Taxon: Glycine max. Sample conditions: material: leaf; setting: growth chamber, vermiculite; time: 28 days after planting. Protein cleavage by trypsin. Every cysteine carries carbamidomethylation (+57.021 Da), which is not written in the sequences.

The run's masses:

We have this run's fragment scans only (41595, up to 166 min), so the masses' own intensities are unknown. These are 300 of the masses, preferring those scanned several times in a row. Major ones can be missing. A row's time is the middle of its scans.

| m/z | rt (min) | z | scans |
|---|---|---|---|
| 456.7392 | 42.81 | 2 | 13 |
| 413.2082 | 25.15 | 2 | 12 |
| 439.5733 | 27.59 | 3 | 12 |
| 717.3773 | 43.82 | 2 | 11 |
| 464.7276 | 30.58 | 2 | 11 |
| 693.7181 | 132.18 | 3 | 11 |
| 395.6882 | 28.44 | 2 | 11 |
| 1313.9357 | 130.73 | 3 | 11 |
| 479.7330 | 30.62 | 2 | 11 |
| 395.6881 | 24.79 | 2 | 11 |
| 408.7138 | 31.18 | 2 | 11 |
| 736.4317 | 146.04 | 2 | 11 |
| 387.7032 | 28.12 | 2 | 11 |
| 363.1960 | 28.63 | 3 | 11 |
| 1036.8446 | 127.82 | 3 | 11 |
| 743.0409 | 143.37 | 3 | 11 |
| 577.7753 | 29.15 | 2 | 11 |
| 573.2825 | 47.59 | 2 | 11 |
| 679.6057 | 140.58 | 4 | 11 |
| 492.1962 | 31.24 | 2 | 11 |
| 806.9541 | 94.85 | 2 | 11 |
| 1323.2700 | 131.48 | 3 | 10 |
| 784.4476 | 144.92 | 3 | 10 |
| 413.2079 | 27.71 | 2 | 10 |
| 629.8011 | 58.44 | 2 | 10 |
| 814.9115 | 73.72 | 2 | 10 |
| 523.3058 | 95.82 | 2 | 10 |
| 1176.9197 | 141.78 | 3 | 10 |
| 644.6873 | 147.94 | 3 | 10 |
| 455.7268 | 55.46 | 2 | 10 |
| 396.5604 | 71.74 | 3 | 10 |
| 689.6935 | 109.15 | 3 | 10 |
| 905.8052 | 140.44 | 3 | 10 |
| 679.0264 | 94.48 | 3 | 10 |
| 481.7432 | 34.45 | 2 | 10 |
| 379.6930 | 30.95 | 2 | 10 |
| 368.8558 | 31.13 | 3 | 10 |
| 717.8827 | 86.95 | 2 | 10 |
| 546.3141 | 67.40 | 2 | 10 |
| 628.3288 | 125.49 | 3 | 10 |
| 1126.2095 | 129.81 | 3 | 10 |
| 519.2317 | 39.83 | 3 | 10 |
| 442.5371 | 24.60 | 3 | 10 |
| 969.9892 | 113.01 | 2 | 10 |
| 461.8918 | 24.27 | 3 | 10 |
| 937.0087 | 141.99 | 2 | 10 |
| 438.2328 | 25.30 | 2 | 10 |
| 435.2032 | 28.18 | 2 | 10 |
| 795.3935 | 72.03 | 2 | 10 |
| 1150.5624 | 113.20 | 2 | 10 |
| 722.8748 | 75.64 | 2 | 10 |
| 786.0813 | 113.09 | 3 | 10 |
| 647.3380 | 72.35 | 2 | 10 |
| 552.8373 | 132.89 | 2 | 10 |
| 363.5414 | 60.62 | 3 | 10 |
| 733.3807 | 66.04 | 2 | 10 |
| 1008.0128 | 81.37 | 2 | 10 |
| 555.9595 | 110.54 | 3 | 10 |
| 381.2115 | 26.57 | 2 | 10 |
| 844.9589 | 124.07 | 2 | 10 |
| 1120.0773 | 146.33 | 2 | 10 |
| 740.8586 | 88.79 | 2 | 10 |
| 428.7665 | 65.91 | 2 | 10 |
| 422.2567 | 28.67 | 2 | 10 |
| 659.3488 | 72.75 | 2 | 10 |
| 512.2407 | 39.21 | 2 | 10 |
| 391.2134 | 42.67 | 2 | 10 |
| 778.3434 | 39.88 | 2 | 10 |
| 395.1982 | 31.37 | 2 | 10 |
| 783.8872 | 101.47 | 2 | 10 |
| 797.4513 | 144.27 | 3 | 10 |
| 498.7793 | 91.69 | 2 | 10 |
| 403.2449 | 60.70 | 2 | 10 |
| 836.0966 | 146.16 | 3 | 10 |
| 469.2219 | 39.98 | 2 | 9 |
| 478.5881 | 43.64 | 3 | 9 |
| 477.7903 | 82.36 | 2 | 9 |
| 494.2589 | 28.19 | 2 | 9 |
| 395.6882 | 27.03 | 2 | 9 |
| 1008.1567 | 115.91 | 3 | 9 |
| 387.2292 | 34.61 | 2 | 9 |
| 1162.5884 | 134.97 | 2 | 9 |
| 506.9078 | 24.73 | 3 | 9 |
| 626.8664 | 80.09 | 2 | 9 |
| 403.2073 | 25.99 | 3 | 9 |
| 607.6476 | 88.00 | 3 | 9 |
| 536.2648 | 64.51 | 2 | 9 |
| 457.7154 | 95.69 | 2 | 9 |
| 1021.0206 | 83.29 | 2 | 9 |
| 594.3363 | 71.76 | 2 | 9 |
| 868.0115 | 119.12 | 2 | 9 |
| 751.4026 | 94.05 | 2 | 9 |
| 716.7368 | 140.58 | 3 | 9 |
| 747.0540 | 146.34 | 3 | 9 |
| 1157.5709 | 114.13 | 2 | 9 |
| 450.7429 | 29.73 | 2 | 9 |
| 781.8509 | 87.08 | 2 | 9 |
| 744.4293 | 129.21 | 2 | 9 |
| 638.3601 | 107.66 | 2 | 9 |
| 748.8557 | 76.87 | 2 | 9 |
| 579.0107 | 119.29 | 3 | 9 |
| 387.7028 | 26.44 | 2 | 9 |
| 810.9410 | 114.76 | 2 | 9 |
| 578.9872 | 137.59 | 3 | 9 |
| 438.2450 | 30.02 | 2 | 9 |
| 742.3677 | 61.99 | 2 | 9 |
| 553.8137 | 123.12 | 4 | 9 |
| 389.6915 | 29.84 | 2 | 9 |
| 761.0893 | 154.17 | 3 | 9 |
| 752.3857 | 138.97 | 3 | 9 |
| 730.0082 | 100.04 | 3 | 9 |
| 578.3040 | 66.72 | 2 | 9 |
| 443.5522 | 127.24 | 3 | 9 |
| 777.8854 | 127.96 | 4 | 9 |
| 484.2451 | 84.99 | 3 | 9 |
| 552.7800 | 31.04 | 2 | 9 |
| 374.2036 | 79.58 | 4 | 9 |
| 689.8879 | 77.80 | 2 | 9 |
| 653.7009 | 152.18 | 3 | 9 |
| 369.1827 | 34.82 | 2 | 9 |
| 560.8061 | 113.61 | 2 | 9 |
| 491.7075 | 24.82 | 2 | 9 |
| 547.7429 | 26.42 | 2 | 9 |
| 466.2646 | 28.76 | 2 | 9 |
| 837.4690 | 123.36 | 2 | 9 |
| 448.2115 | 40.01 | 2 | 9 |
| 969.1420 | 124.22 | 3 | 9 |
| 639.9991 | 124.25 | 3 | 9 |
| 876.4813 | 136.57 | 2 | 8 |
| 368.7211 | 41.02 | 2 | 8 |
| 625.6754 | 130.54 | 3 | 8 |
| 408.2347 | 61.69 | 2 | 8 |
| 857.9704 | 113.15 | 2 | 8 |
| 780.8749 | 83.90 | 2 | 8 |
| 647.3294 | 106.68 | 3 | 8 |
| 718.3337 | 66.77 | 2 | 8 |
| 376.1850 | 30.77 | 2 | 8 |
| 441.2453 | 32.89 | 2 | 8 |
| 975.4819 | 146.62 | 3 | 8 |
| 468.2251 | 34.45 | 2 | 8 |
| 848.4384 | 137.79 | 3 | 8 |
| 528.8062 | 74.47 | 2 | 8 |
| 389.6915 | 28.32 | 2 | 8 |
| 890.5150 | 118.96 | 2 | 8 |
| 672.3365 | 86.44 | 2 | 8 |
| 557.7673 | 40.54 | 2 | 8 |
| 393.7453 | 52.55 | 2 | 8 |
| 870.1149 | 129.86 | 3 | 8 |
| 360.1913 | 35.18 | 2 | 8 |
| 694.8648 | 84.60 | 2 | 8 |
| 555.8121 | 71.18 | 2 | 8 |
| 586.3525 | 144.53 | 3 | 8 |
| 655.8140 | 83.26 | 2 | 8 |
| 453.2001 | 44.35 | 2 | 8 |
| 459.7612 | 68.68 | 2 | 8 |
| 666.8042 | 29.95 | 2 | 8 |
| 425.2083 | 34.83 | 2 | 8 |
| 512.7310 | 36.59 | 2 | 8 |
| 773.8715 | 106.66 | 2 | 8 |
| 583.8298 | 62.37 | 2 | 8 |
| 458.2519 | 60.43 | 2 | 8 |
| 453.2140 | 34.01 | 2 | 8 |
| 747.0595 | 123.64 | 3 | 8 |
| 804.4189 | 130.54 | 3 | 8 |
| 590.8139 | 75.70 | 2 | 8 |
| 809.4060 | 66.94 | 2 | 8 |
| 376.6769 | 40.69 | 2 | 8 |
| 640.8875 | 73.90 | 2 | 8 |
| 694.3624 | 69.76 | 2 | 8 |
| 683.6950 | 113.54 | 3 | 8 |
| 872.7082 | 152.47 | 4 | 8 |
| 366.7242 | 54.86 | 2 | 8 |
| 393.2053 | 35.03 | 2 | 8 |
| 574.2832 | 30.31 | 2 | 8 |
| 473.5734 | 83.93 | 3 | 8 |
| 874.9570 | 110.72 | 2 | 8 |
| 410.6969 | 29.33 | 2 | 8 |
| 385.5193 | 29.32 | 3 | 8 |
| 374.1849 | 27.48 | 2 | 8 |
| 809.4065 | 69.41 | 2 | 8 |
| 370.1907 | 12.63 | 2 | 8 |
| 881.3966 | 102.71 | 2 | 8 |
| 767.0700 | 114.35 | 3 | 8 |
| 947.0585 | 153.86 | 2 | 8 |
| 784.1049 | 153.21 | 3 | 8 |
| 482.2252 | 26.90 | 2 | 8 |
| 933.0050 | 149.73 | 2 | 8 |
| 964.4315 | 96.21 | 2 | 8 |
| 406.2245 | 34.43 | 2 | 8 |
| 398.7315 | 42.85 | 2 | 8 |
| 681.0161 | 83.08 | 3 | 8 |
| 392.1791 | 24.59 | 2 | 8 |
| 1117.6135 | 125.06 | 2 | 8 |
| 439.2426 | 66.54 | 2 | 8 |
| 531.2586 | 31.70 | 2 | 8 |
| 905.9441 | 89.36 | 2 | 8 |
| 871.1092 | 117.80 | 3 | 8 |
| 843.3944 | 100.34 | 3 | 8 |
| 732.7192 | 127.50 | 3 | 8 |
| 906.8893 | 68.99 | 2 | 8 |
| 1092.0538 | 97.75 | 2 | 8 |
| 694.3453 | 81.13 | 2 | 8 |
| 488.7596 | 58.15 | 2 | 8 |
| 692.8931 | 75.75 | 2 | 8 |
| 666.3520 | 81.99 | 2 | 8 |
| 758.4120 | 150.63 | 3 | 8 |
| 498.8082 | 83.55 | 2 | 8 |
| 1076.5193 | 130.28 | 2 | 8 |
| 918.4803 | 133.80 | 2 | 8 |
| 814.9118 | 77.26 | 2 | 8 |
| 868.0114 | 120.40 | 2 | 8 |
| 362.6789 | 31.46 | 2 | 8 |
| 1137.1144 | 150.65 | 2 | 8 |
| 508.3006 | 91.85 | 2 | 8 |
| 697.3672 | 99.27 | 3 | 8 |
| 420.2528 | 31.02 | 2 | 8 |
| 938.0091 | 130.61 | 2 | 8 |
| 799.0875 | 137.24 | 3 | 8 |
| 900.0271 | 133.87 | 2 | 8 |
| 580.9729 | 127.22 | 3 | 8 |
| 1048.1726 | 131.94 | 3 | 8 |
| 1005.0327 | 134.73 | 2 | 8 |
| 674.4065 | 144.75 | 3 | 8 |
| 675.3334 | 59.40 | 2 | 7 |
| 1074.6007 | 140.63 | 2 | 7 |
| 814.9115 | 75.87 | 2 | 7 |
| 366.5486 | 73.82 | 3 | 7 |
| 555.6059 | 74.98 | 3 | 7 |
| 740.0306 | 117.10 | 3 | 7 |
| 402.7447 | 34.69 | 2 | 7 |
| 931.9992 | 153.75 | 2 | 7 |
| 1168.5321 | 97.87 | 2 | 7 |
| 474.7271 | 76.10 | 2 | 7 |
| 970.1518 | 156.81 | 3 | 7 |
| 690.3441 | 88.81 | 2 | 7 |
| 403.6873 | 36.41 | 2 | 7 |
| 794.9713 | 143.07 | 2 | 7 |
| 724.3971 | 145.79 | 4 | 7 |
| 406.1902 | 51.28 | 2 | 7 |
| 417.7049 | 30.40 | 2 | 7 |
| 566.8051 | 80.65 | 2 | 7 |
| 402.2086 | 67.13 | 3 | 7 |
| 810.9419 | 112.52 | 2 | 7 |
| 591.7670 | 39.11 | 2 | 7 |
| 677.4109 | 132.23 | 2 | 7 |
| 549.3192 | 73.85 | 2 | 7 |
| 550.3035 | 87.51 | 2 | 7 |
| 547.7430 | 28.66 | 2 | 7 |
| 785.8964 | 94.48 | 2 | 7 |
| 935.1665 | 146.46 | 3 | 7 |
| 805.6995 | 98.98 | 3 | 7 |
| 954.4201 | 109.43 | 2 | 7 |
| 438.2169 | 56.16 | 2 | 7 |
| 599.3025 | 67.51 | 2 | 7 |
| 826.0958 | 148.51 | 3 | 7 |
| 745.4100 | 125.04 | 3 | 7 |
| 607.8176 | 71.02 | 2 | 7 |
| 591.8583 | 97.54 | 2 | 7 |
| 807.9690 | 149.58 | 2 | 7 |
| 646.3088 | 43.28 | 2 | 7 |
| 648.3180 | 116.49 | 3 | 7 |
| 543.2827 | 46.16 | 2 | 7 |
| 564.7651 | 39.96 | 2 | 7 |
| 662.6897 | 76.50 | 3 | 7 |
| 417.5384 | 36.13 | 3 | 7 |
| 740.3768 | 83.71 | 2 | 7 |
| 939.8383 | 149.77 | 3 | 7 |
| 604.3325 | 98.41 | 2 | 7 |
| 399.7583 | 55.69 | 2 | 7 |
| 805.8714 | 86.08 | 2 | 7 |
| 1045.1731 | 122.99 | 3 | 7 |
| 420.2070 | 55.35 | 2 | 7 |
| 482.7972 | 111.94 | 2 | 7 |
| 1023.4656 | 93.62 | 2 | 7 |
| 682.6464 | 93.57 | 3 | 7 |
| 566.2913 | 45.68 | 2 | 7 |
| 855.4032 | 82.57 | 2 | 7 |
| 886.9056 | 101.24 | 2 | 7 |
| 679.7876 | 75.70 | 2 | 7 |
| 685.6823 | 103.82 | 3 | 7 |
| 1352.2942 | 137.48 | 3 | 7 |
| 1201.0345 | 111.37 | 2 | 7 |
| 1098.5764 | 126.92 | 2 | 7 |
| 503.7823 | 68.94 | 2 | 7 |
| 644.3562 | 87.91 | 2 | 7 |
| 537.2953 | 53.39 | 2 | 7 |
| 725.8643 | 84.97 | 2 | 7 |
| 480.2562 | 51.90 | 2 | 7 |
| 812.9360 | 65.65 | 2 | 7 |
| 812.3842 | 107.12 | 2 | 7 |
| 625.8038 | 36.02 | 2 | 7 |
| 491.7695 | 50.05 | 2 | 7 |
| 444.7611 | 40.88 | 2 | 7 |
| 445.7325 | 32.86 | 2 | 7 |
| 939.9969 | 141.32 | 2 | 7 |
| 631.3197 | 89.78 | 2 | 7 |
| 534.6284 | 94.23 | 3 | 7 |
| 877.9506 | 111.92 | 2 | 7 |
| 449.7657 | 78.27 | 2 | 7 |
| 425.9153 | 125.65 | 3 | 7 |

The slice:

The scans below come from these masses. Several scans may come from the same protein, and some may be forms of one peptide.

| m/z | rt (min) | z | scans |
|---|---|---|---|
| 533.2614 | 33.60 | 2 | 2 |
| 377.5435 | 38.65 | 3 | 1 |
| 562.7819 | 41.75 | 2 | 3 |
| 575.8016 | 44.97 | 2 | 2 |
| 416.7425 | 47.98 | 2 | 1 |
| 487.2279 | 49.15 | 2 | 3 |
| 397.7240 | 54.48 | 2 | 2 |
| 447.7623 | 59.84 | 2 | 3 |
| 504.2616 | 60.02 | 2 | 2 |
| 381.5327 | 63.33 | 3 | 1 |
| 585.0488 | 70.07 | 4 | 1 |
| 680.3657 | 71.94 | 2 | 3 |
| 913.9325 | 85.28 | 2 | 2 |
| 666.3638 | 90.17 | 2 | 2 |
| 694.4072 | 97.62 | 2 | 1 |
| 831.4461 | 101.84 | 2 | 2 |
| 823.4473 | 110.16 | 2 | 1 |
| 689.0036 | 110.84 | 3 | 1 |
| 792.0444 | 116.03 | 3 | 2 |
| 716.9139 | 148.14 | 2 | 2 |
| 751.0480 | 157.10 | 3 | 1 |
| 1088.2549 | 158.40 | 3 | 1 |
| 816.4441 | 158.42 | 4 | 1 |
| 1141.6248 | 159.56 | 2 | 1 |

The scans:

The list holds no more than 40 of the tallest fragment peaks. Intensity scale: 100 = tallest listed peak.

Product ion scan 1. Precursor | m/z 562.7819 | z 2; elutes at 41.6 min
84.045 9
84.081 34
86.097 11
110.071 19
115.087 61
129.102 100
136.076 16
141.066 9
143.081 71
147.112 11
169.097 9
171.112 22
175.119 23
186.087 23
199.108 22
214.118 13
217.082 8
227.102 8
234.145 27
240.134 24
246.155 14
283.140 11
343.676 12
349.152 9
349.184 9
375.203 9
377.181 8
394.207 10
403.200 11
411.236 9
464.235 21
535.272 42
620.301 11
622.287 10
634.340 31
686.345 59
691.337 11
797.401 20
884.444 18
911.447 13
First choice: AAANYVATESK [99%]
Annotation:
- y1, 147.112
- y2, 234.145
- y4, 464.235
- y5, 535.272
- y6, 634.340
- y7, 797.401
- y8, 911.447
- b2, 143.081
- b3, 214.118
- y1-H2O, 129.102
- a2, 115.087
- internal ANY, 349.152
- internal NYV, 377.181
- Imm-E-H2O, 84.045
- Imm-K-NH3, 84.081
- Imm-Y, 136.076

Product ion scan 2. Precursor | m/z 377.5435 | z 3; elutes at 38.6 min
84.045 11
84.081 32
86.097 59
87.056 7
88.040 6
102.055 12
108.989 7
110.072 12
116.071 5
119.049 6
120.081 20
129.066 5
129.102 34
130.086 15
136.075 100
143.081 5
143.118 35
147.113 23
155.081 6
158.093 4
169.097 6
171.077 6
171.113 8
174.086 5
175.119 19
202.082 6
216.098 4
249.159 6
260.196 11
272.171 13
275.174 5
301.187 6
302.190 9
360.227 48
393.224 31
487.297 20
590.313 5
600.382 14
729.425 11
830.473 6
First choice: VNSTELSKPR [99%]
Annotation:
- y1, 175.119
- y2, 272.171
- y4, 487.297
- y5, 600.382
- y6, 729.425
- y7, 830.473
- y1-NH3, 158.093
- Imm-E-H2O, 84.045
- Imm-K-NH3, 84.081
- Imm-L/I, 86.097
- Imm-N, 87.056
- Imm-E, 102.055

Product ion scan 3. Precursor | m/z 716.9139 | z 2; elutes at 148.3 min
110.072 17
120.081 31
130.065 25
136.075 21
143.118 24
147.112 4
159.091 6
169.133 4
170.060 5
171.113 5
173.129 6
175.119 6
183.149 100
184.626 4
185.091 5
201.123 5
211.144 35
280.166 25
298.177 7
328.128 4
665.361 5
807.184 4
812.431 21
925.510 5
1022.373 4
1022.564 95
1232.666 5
First choice: LSPIPLFTELFR [99%]
Annotation:
- y1, 175.119
- y5, 665.361
- y6, 812.431
- y7, 925.510
- y8, 1022.564
- b2, 201.123
- b3, 298.177
- b3-H2O, 280.166
- a2, 173.129
- internal PI-CO, 183.149
- internal SP, 185.091
- internal PI, 211.144
- Imm-F, 120.081

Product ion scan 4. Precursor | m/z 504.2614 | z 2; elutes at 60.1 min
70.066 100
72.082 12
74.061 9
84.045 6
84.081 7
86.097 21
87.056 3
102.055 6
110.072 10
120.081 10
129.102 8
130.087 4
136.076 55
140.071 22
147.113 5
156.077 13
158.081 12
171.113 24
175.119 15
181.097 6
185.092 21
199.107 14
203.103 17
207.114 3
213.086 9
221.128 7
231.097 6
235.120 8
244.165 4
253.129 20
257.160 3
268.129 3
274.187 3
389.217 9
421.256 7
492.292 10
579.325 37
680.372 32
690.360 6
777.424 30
First choice: ETPTSAFVR [99%]
Annotation:
- y1, 175.119
- y2, 274.187
- y3, 421.256
- y4, 492.292
- y5, 579.325
- y6, 680.372
- y7, 777.424
- y7^2+, 389.217
- b2, 231.097
- y2-NH3, 257.160
- b2-H2O, 213.086
- a1, 102.055
- a2, 203.103
- internal TP-CO, 171.113
- internal TP-H2O, 181.097
- internal TP, 199.107
- Imm-P, 70.066
- Imm-V, 72.082
- Imm-T, 74.061
- Imm-E-H2O, 84.045
- Imm-F, 120.081

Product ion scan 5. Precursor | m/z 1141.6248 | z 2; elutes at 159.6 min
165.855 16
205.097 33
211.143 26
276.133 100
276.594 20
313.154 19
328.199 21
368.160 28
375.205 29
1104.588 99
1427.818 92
First choice: GFAVFGYLPLIPIDEIATAFK [90%]
Annotation:
- y10, 1104.588
- y13, 1427.818
- b2, 205.097
- b3, 276.133
- b4, 375.205
- internal LP, 211.143
- internal FGY, 368.160

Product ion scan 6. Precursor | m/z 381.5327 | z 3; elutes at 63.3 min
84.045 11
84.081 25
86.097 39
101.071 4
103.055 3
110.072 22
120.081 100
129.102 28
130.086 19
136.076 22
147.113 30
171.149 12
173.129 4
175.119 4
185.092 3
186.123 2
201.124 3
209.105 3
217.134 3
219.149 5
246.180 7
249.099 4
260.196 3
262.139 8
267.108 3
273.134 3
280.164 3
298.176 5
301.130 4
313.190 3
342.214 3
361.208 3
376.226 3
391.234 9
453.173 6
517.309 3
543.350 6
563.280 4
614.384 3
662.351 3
First choice: FDEHAPSLVK [99%]
Annotation:
- y1, 147.113
- y2, 246.180
- y5, 543.350
- y6, 614.384
- y7^2+, 376.226
- y1-H2O, 129.102
- y1-NH3, 130.086
- internal SL-CO, 173.129
- internal PS, 185.092
- internal SL, 201.124
- internal HA, 209.105
- internal EH-H2O, 249.099
- internal EH, 267.108
- internal PSL-H2O, 280.164
- internal PSL, 298.176
- internal DEHA, 453.173
- Imm-E-H2O, 84.045
- Imm-K-NH3, 84.081
- Imm-L/I, 86.097
- Imm-H, 110.072
- Imm-F, 120.081

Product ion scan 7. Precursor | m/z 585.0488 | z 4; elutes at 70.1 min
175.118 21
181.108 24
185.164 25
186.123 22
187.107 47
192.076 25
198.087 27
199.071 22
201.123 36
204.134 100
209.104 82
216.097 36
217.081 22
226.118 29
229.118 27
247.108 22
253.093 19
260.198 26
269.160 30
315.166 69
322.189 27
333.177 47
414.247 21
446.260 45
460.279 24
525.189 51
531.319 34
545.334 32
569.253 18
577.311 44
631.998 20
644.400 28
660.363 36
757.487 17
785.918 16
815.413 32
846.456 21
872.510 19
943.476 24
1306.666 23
First choice: AGSVEPAHHHTFGHDLVVIEGK [90%]
Annotation:
- y2, 204.134
- y3, 333.177
- y4, 446.260
- y5, 545.334
- y6, 644.400
- y7, 757.487
- y8, 872.510
- y17^3+, 631.998
- b3, 216.097
- b4, 315.166
- y2-H2O, 186.123
- y2-NH3, 187.107
- y14-H2O^2+, 785.918
- b3-H2O, 198.087

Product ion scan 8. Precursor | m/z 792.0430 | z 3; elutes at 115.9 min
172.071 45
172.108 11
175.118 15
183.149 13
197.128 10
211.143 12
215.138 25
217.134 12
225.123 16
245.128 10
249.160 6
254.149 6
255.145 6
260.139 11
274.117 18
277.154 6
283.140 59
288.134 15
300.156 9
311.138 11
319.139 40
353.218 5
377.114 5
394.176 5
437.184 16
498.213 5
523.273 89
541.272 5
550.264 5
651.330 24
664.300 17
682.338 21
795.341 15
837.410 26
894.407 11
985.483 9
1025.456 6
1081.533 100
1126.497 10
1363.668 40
First choice: GNFYLTWEPGQPFWQPHNR [90%]
Annotation:
- y1, 175.118
- y4, 523.273
- y5, 651.330
- y6, 837.410
- y8, 1081.533
- y8^2+, 541.272
- y11, 1363.668
- y11^2+, 682.338
- b2, 172.071
- b3, 319.139
- internal LT-H2O, 197.128
- internal LT, 215.138
- internal PF-CO, 217.134
- internal PF, 245.128
- internal YL-CO, 249.160
- internal TW-CO, 260.139
- internal YL, 277.154
- internal PGQ, 283.140
- internal TW, 288.134
- internal FY, 311.138

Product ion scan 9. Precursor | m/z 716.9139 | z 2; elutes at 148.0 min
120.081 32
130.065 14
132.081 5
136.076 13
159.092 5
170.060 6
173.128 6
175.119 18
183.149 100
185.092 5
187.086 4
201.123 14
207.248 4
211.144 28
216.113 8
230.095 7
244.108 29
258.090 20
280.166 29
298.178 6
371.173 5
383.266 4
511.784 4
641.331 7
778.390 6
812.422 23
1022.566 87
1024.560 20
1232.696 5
The same precursor as scan 3 and at about the same time. Shared peaks include scan 3's b2, b3, y1, y6 and y8.
First choice: LSPIPLFTELFR [90%]
Annotation:
- y1, 175.119
- y6, 812.422
- y8, 1022.566
- y8^2+, 511.784
- y10, 1232.696
- b2, 201.123
- b3, 298.178
- b3-H2O, 280.166
- a2, 173.128
- internal PI-CO, 183.149
- internal SP, 185.092
- internal PI, 211.144
- Imm-F, 120.081

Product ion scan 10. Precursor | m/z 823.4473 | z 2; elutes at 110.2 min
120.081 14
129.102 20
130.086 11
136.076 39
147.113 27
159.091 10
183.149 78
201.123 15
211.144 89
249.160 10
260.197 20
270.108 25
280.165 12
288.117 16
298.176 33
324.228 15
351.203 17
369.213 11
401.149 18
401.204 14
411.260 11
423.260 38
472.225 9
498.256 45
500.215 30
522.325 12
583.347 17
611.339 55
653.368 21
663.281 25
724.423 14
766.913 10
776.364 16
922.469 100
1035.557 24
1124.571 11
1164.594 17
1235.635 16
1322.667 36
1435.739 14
First choice: IPLSAELPGDMVYIK [99%]
Annotation:
- y1, 147.113
- y2, 260.197
- y3, 423.260
- y4, 522.325
- y5, 653.368
- y8, 922.469
- y9, 1035.557
- y10, 1164.594
- y11, 1235.635
- y12, 1322.667
- y13, 1435.739
- b2, 211.144
- b3, 324.228
- b4, 411.260
- b6, 611.339
- b7, 724.423
- b11, 1124.571
- y1-H2O, 129.102
- y1-NH3, 130.086
- a2, 183.149
- a6, 583.347
- internal LS, 201.123
- internal PGD, 270.108
- internal PLS-H2O, 280.165
- internal SAE, 288.117
- internal PLS, 298.176
- internal PLSA, 369.213
- internal PGDM, 401.149
- internal LSAE, 401.204
- internal PLSAE, 498.256
- internal PGDMV, 500.215
- internal PGDMVY, 663.281
- Imm-Y, 136.076

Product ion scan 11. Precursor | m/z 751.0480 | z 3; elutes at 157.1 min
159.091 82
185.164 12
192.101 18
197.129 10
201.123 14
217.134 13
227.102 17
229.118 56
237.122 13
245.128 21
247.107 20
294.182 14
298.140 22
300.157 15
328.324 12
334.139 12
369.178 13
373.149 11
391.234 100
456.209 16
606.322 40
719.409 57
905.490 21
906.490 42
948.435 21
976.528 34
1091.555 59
First choice: YTSPEAAVEVLDAWLNTPFK [90%]
Annotation:
- y2, 294.182
- y3, 391.234
- y5, 606.322
- y6, 719.409
- y7, 905.490
- y8, 976.528
- y9, 1091.555
- b9, 948.435
- b2-H2O, 247.107
- b3-H2O, 334.139
- a2, 237.122
- internal VE-CO, 201.123
- internal PF-CO, 217.134
- internal PE, 227.102
- internal VE, 229.118
- internal PF, 245.128
- internal PEA, 298.140
- internal AVE, 300.157
- internal PEAA, 369.178
- internal DAW, 373.149
- Imm-W, 159.091

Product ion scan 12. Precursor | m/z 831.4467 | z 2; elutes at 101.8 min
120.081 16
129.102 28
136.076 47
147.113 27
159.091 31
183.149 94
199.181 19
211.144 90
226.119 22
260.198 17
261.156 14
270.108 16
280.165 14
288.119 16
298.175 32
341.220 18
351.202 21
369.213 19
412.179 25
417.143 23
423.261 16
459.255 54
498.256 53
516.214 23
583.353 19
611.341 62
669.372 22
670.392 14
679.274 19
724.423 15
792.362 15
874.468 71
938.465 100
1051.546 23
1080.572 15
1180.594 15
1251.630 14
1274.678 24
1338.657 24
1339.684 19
Compared with scan 10, the neutral mass is about 16.00 Da heavier. Shared peaks include scan 10's b2, b6, b7, y1, y2 and y3. Moved by the same mass: that scan's y8 to 938.465, y9 to 1051.546, y10 to 1180.594, y11 to 1251.630, y12 to 1338.657.
First choice: IPLSAELPGDM(+15.99)VYIK [99%]
Annotation:
- y1, 147.113
- y2, 260.198
- y3, 423.261
- y8, 938.465
- y9, 1051.546
- y10, 1180.594
- y11, 1251.630
- y12, 1338.657
- b2, 211.144
- b6, 611.341
- b7, 724.423
- y1-H2O, 129.102
- y8-CH4SO, 874.468
- a2, 183.149
- internal PGD, 270.108
- internal PLS-H2O, 280.165
- internal SAE, 288.119
- internal PLS, 298.175
- internal PLSA, 369.213
- internal PGDM(+15.99), 417.143
- internal PLSAE, 498.256
- internal PGDM(+15.99)V, 516.214
- internal PGDM(+15.99)VY, 679.274
- Imm-Y, 136.076

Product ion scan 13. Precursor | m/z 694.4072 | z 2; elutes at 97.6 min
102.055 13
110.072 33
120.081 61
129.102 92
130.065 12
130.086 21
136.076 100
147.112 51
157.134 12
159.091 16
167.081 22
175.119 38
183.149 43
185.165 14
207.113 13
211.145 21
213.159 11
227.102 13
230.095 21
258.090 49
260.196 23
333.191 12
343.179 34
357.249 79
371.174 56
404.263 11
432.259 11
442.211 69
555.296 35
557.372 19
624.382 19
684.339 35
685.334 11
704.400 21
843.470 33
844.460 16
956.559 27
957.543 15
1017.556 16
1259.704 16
First choice: KGFVLGNDGVLLR [99%]
Annotation:
- y1, 175.119
- y5, 557.372
- y8, 843.470
- y9, 956.559
- y12, 1259.704
- b3, 333.191
- b4, 432.259
- a4, 404.263
- Imm-F, 120.081

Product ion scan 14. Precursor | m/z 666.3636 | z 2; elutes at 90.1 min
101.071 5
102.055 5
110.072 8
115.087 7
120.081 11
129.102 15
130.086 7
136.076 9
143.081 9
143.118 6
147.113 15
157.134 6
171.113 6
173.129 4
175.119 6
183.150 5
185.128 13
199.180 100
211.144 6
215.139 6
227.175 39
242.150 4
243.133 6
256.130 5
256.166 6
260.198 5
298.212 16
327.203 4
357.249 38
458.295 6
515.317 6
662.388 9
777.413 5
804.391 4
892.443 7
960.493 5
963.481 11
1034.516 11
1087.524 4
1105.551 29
First choice: IIAAADDFGTPLK [99%]
Annotation:
- y1, 147.113
- y2, 260.198
- y3, 357.249
- y4, 458.295
- y5, 515.317
- y6, 662.388
- y7, 777.413
- y8, 892.443
- y9, 963.481
- y10, 1034.516
- y11, 1105.551
- b2, 227.175
- b3, 298.212
- y1-H2O, 129.102
- y1-NH3, 130.086
- a2, 199.180
- internal AA-CO, 115.087
- internal AA, 143.081
- internal IA-CO, 157.134
- internal PL-CO, 183.150
- internal IA, 185.128
- internal PL, 211.144
- internal GTP, 256.130
- internal IAA, 256.166
- internal IAAA, 327.203
- Imm-F, 120.081

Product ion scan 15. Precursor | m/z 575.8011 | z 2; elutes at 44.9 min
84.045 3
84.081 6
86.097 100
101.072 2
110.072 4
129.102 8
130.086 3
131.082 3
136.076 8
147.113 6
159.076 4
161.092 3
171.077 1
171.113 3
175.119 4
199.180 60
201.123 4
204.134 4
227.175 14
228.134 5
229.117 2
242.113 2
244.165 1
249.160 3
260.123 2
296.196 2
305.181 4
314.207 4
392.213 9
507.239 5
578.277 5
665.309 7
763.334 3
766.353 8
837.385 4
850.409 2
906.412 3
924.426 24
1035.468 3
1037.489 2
First choice: LISATSADSTGK [99%]
Annotation:
- y1, 147.113
- y2, 204.134
- y3, 305.181
- y4, 392.213
- y5, 507.239
- y6, 578.277
- y7, 665.309
- y8, 766.353
- y9, 837.385
- y10, 924.426
- b2, 227.175
- b3, 314.207
- y1-H2O, 129.102
- y1-NH3, 130.086
- y10-H2O, 906.412
- b3-H2O, 296.196
- a2, 199.180
- internal SA-CO, 131.082
- internal SA, 159.076
- internal IS, 201.123
- internal SAT-H2O, 242.113
- internal SAT, 260.123
- Imm-K-NH3, 84.081
- Imm-L/I, 86.097

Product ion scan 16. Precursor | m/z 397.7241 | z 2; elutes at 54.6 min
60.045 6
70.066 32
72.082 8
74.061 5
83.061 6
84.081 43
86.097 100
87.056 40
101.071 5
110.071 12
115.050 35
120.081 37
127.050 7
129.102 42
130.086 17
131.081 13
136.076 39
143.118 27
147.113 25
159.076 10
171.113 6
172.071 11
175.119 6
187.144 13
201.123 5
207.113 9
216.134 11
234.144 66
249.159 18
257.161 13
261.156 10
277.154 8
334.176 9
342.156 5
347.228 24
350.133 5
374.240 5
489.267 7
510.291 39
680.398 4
First choice: GGGLYLSK [99%]
Annotation:
- y1, 147.113
- y2, 234.144
- y3, 347.228
- y4, 510.291
- y6, 680.398
- b2, 115.050
- b3, 172.071
- y1-H2O, 129.102
- y1-NH3, 130.086
- y2-H2O, 216.134
- a2, 87.056
- internal GL-CO, 143.118
- internal GL, 171.113
- internal LS, 201.123
- internal LY-CO, 249.159
- internal LY, 277.154
- internal GLY, 334.176
- Imm-S, 60.045
- Imm-K-NH3, 84.081
- Imm-L/I, 86.097
- Imm-Y, 136.076

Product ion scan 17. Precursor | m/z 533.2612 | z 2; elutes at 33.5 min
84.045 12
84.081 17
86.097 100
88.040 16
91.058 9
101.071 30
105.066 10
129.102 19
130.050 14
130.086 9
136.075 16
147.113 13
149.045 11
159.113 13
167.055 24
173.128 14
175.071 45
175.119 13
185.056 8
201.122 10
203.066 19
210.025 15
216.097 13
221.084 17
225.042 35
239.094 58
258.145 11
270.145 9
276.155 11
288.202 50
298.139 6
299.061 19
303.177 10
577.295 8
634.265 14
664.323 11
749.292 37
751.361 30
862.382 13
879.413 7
First choice: VSQSSSSDIR [99%]
Annotation:
- y1, 175.119
- y2, 288.202
- y5, 577.295
- y6, 664.323
- y7, 751.361
- y8, 879.413
- y8-NH3, 862.382
- b3-NH3, 298.139
- a2, 159.113
- Imm-Q-NH3, 84.045
- Imm-L/I, 86.097
- Imm-D, 88.040
- Imm-Q, 101.071

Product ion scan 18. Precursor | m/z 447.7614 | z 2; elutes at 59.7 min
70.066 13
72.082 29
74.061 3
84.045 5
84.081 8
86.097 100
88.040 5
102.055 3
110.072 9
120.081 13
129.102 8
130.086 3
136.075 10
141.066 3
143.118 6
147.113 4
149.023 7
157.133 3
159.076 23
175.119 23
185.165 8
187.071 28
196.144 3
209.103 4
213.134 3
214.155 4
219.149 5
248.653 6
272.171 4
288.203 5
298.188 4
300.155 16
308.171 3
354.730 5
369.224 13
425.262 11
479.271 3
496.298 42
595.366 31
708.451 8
First choice: DALVAHLR [99%]
Annotation:
- y1, 175.119
- y2, 288.203
- y3, 425.262
- y4, 496.298
- y4^2+, 248.653
- y5, 595.366
- y5^2+, 298.188
- y6, 708.451
- y6^2+, 354.730
- b2, 187.071
- b3, 300.155
- y4-NH3, 479.271
- a1, 88.040
- a2, 159.076
- internal AH, 209.103
- internal VAH, 308.171
- Imm-V, 72.082
- Imm-L/I, 86.097
- Imm-H, 110.072

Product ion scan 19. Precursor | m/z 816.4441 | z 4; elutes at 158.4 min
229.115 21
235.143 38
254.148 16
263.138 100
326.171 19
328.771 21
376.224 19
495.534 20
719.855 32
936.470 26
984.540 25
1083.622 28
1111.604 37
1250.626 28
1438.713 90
First choice: VYLPIDPGVVLLDIAFVPDDPNHGFLLGTR [60%] / something unlisted [40%]
Annotation:
- y10, 1111.604
- y13, 1438.713
- y13^2+, 719.855
- b2, 263.138
- b3, 376.224
- a2, 235.143
- internal PGV, 254.148
- internal PID, 326.171

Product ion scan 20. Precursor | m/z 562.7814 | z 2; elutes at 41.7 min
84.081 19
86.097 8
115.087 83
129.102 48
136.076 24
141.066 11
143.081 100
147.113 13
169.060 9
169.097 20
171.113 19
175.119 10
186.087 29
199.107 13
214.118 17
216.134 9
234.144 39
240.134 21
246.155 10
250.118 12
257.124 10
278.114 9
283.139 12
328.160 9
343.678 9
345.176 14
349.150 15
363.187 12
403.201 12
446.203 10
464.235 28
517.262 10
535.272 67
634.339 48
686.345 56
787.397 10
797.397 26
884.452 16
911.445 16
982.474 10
The same precursor as scan 1 and at about the same time. The peaks in common include scan 1's b3, y1, y2, y4, y5, y6, y7 and y8.
First choice: AAANYVATESK [99%]
Annotation:
- y1, 147.113
- y2, 234.144
- y3, 363.187
- y4, 464.235
- y5, 535.272
- y6, 634.339
- y7, 797.397
- y8, 911.445
- y9, 982.474
- b2, 143.081
- b3, 214.118
- b4, 328.160
- y1-H2O, 129.102
- y2-H2O, 216.134
- y3-H2O, 345.176
- y5-H2O, 517.262
- a2, 115.087
- internal VA, 171.113
- internal AN, 186.087
- internal NY-CO, 250.118
- internal AAN, 257.124
- internal NY, 278.114
- internal ANY, 349.150
- Imm-K-NH3, 84.081
- Imm-Y, 136.076

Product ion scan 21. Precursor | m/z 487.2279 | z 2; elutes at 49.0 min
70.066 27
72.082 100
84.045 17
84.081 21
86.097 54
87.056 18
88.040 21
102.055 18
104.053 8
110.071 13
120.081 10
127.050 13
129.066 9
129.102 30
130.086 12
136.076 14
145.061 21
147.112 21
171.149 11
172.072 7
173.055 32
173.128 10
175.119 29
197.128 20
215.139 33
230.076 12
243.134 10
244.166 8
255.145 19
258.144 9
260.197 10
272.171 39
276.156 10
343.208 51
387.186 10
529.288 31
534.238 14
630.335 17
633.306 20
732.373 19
First choice: DGGNTWAPR [99%]
Annotation:
- y1, 175.119
- y2, 272.171
- y3, 343.208
- y4, 529.288
- y5, 630.335
- b2, 173.055
- b3, 230.076
- y2-NH3, 255.145
- a1, 88.040
- a2, 145.061
- Imm-P, 70.066
- Imm-N, 87.056

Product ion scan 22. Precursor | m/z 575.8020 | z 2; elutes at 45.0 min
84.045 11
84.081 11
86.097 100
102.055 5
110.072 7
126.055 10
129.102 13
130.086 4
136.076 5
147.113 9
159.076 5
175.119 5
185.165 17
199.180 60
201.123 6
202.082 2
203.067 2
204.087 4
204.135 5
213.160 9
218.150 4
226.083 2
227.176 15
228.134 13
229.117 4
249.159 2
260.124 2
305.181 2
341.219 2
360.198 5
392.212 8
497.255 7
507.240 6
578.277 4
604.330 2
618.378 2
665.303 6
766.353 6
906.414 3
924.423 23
The same precursor as scan 15 and at about the same time. The peaks in common include that scan's y2, y3, y4, y5, y6, y7, y8 and y10.
First choice: LISATSADSTGK [99%]
Annotation:
- y1, 147.113
- y2, 204.135
- y3, 305.181
- y4, 392.212
- y5, 507.240
- y6, 578.277
- y7, 665.303
- y8, 766.353
- y10, 924.423
- b2, 227.176
- y1-H2O, 129.102
- y1-NH3, 130.086
- y10-H2O, 906.414
- a2, 199.180
- internal SA, 159.076
- internal IS, 201.123
- internal DS, 203.067
- internal SAT, 260.124
- Imm-K-NH3, 84.081
- Imm-L/I, 86.097

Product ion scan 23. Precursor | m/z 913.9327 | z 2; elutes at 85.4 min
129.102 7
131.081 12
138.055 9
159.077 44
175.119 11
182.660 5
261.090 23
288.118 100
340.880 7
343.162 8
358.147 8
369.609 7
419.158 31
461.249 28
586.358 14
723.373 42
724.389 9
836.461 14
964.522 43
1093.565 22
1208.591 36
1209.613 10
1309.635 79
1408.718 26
First choice: SAEMVTDEGAIYVTANR [99%]
Annotation:
- y1, 175.119
- y4, 461.249
- y6, 723.373
- y7, 836.461
- y9, 964.522
- y10, 1093.565
- y11, 1208.591
- y12, 1309.635
- y13, 1408.718
- b2, 159.077
- b3, 288.118
- b4, 419.158
- a2, 131.081
- internal EM, 261.090

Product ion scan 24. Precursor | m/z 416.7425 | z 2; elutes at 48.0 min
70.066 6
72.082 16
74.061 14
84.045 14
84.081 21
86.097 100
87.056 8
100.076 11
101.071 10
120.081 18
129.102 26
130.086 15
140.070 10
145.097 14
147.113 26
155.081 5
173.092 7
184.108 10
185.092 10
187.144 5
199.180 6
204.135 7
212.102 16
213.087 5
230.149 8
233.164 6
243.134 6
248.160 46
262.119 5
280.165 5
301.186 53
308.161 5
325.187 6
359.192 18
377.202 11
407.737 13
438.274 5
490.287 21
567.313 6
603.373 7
First choice: QTILETK [99%]
Annotation:
- y1, 147.113
- y2, 248.160
- y3, 377.202
- y4, 490.287
- y5, 603.373
- y1-H2O, 129.102
- y1-NH3, 130.086
- y2-H2O, 230.149
- y3-H2O, 359.192
- b2-H2O, 212.102
- b2-NH3, 213.087
- b3-H2O, 325.187
- b4-H2O, 438.274
- b5-H2O, 567.313
- a1, 101.071
- p-H2O^2+, 407.737
- internal LE, 243.134
- Imm-T, 74.061
- Imm-E-H2O, 84.045
- Imm-K-NH3, 84.081
- Imm-L/I, 86.097

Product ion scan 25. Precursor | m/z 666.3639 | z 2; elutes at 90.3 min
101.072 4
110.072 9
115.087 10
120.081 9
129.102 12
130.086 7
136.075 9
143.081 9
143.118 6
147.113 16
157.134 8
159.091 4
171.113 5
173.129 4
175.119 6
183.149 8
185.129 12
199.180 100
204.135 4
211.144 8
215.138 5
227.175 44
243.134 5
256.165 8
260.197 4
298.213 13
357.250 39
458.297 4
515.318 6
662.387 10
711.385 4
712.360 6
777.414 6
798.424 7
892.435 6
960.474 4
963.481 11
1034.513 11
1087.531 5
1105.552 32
Same precursor as scan 14 and at about the same time. Shared peaks include scan 14's y4, y5, y6, y7, y8, y9, y10 and y11.
First choice: IIAAADDFGTPLK [99%]
Annotation:
- y1, 147.113
- y2, 260.197
- y3, 357.250
- y4, 458.297
- y5, 515.318
- y6, 662.387
- y7, 777.414
- y8, 892.435
- y9, 963.481
- y10, 1034.513
- y11, 1105.552
- b2, 227.175
- b3, 298.213
- y1-H2O, 129.102
- y1-NH3, 130.086
- a2, 199.180
- internal AA-CO, 115.087
- internal AA, 143.081
- internal IA-CO, 157.134
- internal PL-CO, 183.149
- internal IA, 185.129
- internal PL, 211.144
- internal IAA, 256.165
- Imm-F, 120.081

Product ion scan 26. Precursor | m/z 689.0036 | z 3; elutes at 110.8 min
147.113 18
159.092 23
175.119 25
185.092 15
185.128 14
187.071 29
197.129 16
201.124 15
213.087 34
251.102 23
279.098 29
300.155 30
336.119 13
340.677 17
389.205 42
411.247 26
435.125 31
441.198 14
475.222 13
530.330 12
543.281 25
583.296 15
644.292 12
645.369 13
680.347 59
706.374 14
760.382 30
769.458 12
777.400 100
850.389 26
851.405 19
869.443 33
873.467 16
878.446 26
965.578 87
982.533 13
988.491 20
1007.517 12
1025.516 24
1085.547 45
First choice: YDLTVGDYLFTPPGDVHR [90%]
Annotation:
- y1, 175.119
- y3, 411.247
- y5, 583.296
- y6, 680.347
- y6^2+, 340.677
- y7, 777.400
- y7^2+, 389.205
- y8, 878.446
- y9, 1025.516
- b2, 279.098
- b4-H2O, 475.222
- a2, 251.102
- internal TV, 201.124
- internal GDY, 336.119
Probable second peptide in the scan: KFETLSYLPDLDDAQLAK (3+, m/z 689.69): y1 147.113, y5 530.330, b6 706.374, y7 760.382, b7 869.443, y8 873.467, y9 988.491, y10 1085.547

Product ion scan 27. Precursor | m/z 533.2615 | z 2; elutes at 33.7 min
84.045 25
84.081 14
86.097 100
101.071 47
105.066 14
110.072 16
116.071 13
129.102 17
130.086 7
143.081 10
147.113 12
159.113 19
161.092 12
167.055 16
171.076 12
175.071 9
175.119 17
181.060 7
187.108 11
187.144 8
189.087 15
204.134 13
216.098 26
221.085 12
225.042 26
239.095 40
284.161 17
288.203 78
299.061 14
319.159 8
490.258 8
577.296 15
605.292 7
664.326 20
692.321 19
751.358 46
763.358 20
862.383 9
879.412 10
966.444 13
Same precursor as scan 17 and at about the same time. The peaks in common include scan 17's y1, y2, y5, y6, y7 and y8.
First choice: VSQSSSSDIR [99%]
Annotation:
- y1, 175.119
- y2, 288.203
- y4, 490.258
- y5, 577.296
- y6, 664.326
- y7, 751.358
- y8, 879.412
- y9, 966.444
- b2, 187.108
- y8-NH3, 862.383
- a2, 159.113
- internal SS, 175.071
- internal SQ, 216.098
- Imm-Q-NH3, 84.045
- Imm-L/I, 86.097
- Imm-Q, 101.071
Probable second peptide in the scan: STIASASQDGK (2+, m/z 532.76): y1 147.113, b2 189.087, y2 204.134, y3 319.159, y6 605.292, y7 692.321, y8 763.358

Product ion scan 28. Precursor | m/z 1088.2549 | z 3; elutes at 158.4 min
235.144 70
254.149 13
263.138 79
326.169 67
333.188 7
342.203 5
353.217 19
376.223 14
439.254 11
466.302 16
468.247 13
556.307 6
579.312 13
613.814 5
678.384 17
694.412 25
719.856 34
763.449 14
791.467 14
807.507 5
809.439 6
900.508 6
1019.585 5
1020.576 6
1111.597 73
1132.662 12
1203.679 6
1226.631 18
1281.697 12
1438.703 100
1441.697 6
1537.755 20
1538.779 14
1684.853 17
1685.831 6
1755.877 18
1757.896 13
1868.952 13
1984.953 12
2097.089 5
First choice: VYLPIDPGVVLLDIAFVPDDPNHGFLLGTR [90%]
Annotation:
- y3, 333.188
- y7, 763.449
- y8, 900.508
- y10, 1111.597
- y10^2+, 556.307
- y11, 1226.631
- y11^2+, 613.814
- y13, 1438.703
- y13^2+, 719.856
- y14, 1537.755
- y15, 1684.853
- y16, 1755.877
- y17, 1868.952
- y19, 2097.089
- y24^2+, 1281.697
- b2, 263.138
- b3, 376.223
- a2, 235.144
- internal PGV, 254.149
- internal PID, 326.169
- internal LLD, 342.203
- internal PGVV, 353.217
- internal LPID, 439.254
- internal PGVVL, 466.302
- internal PIDPGV, 579.312

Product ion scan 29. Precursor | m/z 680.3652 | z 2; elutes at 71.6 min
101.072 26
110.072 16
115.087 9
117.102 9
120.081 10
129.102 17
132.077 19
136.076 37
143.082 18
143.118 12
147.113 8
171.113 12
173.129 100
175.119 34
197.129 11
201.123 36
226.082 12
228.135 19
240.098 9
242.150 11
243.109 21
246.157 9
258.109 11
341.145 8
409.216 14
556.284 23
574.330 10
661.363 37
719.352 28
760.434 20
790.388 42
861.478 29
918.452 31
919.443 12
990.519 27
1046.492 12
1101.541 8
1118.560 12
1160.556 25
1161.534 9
First choice: AAVQETVSATLNR [99%]
Annotation:
- y1, 175.119
- y5, 574.330
- y6, 661.363
- y7, 760.434
- y8, 861.478
- y9, 990.519
- b2, 143.082
- b3, 242.150
- y10-NH3, 1101.541
- a2, 115.087
- Imm-Q, 101.072
Probable second peptide in the scan: TVNQQAYFYAR (2+, m/z 680.84): b2 201.123, y2 246.157, y3 409.216, y4 556.284, y5 719.352, y6 790.388, y7 918.452, y9 1160.556

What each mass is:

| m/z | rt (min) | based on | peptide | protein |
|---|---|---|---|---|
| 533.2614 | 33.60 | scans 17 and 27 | VSQSSSSDIR | Cupin type-2 domain-containing protein (I1NC74) |
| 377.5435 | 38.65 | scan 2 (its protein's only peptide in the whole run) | VNSTELSKPR | Protein TRIGALACTOSYLDIACYLGLYCEROL 5, chloroplastic (A0A0R0JC00) (rests on one peptide) |
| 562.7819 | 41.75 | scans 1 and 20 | AAANYVATESK | REF/SRPP-like protein (I1K3L8) |
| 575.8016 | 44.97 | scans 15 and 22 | LISATSADSTGK | LOX10 |
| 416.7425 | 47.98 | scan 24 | QTILETK | Photosystem II stability/assembly factor (I1LPJ4) |
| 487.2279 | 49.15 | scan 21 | DGGNTWAPR | Photosystem II stability/assembly factor (I1LPJ4) |
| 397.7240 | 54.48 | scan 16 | GGGLYLSK | Photosystem II stability/assembly factor (I1LPJ4) |
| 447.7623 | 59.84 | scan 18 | DALVAHLR | Cupin type-2 domain-containing protein (I1NC74) |
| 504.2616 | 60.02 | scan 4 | ETPTSAFVR | Cupin type-2 domain-containing protein (I1NC74) |
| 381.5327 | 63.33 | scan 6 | FDEHAPSLVK | REF/SRPP-like protein (I1K3L8) |
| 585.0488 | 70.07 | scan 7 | AGSVEPAHHHTFGHDLVVIEGK | Cupin type-2 domain-containing protein (I1NC74) |
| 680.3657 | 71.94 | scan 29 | AAVQETVSATLNR | Photosystem II stability/assembly factor (I1LPJ4) |
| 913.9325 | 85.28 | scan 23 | SAEMVTDEGAIYVTANR | Photosystem II stability/assembly factor (I1LPJ4) |
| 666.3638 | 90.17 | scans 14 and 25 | IIAAADDFGTPLK | Cupin type-2 domain-containing protein (I1NC74) |
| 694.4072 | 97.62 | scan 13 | KGFVLGNDGVLLR | Photosystem II stability/assembly factor (I1LPJ4) |
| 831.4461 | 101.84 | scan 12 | IPLSAELPGDM(+15.99)VYIK | Photosystem II stability/assembly factor (I1LPJ4) |
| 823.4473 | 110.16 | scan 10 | IPLSAELPGDMVYIK | Photosystem II stability/assembly factor (I1LPJ4) |
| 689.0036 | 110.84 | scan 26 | YDLTVGDYLFTPPGDVHR | Cupin type-2 domain-containing protein (I1NC74) |
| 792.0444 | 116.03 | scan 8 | GNFYLTWEPGQPFWQPHNR | Photosystem II stability/assembly factor (I1LPJ4) |
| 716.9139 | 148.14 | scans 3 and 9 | LSPIPLFTELFR | LOX10 |
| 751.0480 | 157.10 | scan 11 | YTSPEAAVEVLDAWLNTPFK | Cupin type-2 domain-containing protein (I1NC74) |
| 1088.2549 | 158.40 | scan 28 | VYLPIDPGVVLLDIAFVPDDPNHGFLLGTR | Photosystem II stability/assembly factor (I1LPJ4) |
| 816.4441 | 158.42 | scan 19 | VYLPIDPGVVLLDIAFVPDDPNHGFLLGTR (uncertain) | Photosystem II stability/assembly factor (I1LPJ4), if the peptide is right |
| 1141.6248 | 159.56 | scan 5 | GFAVFGYLPLIPIDEIATAFK | REF/SRPP-like protein (I1K3L8) |

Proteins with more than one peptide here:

- Scans 1, 5, 6 and 20: 3 peptides of REF/SRPP-like protein (LOC100499806, I1K3L8). These scans cover residues 93-102, 133-143 and 192-212 of its 230 residues.
- Scans 3, 9, 15 and 22: 2 peptides of Lipoxygenase (LOX10, K7L7J7). These scans cover residues 72-83 and 333-344 of its 866 residues.
- Scans 4, 7, 11, 14, 17, 18, 25, 26 and 27: 7 peptides of Cupin type-2 domain-containing protein (LOC100799192, I1NC74). These scans cover residues 11-31, 56-65, 115-134, 199-207, 210-231 and 243-260 of its 300 residues.
- Scans 8, 10, 12, 13, 16, 21, 23, 24, 28 and 29: 9 peptides of Photosystem II stability/assembly factor (LOC100805606, I1LPJ4). These scans cover residues 78-123, 169-183, 189-205, 211-223, 257-275, 298-305 and 378-390 of its 393 residues. Scan 19 may belong here too.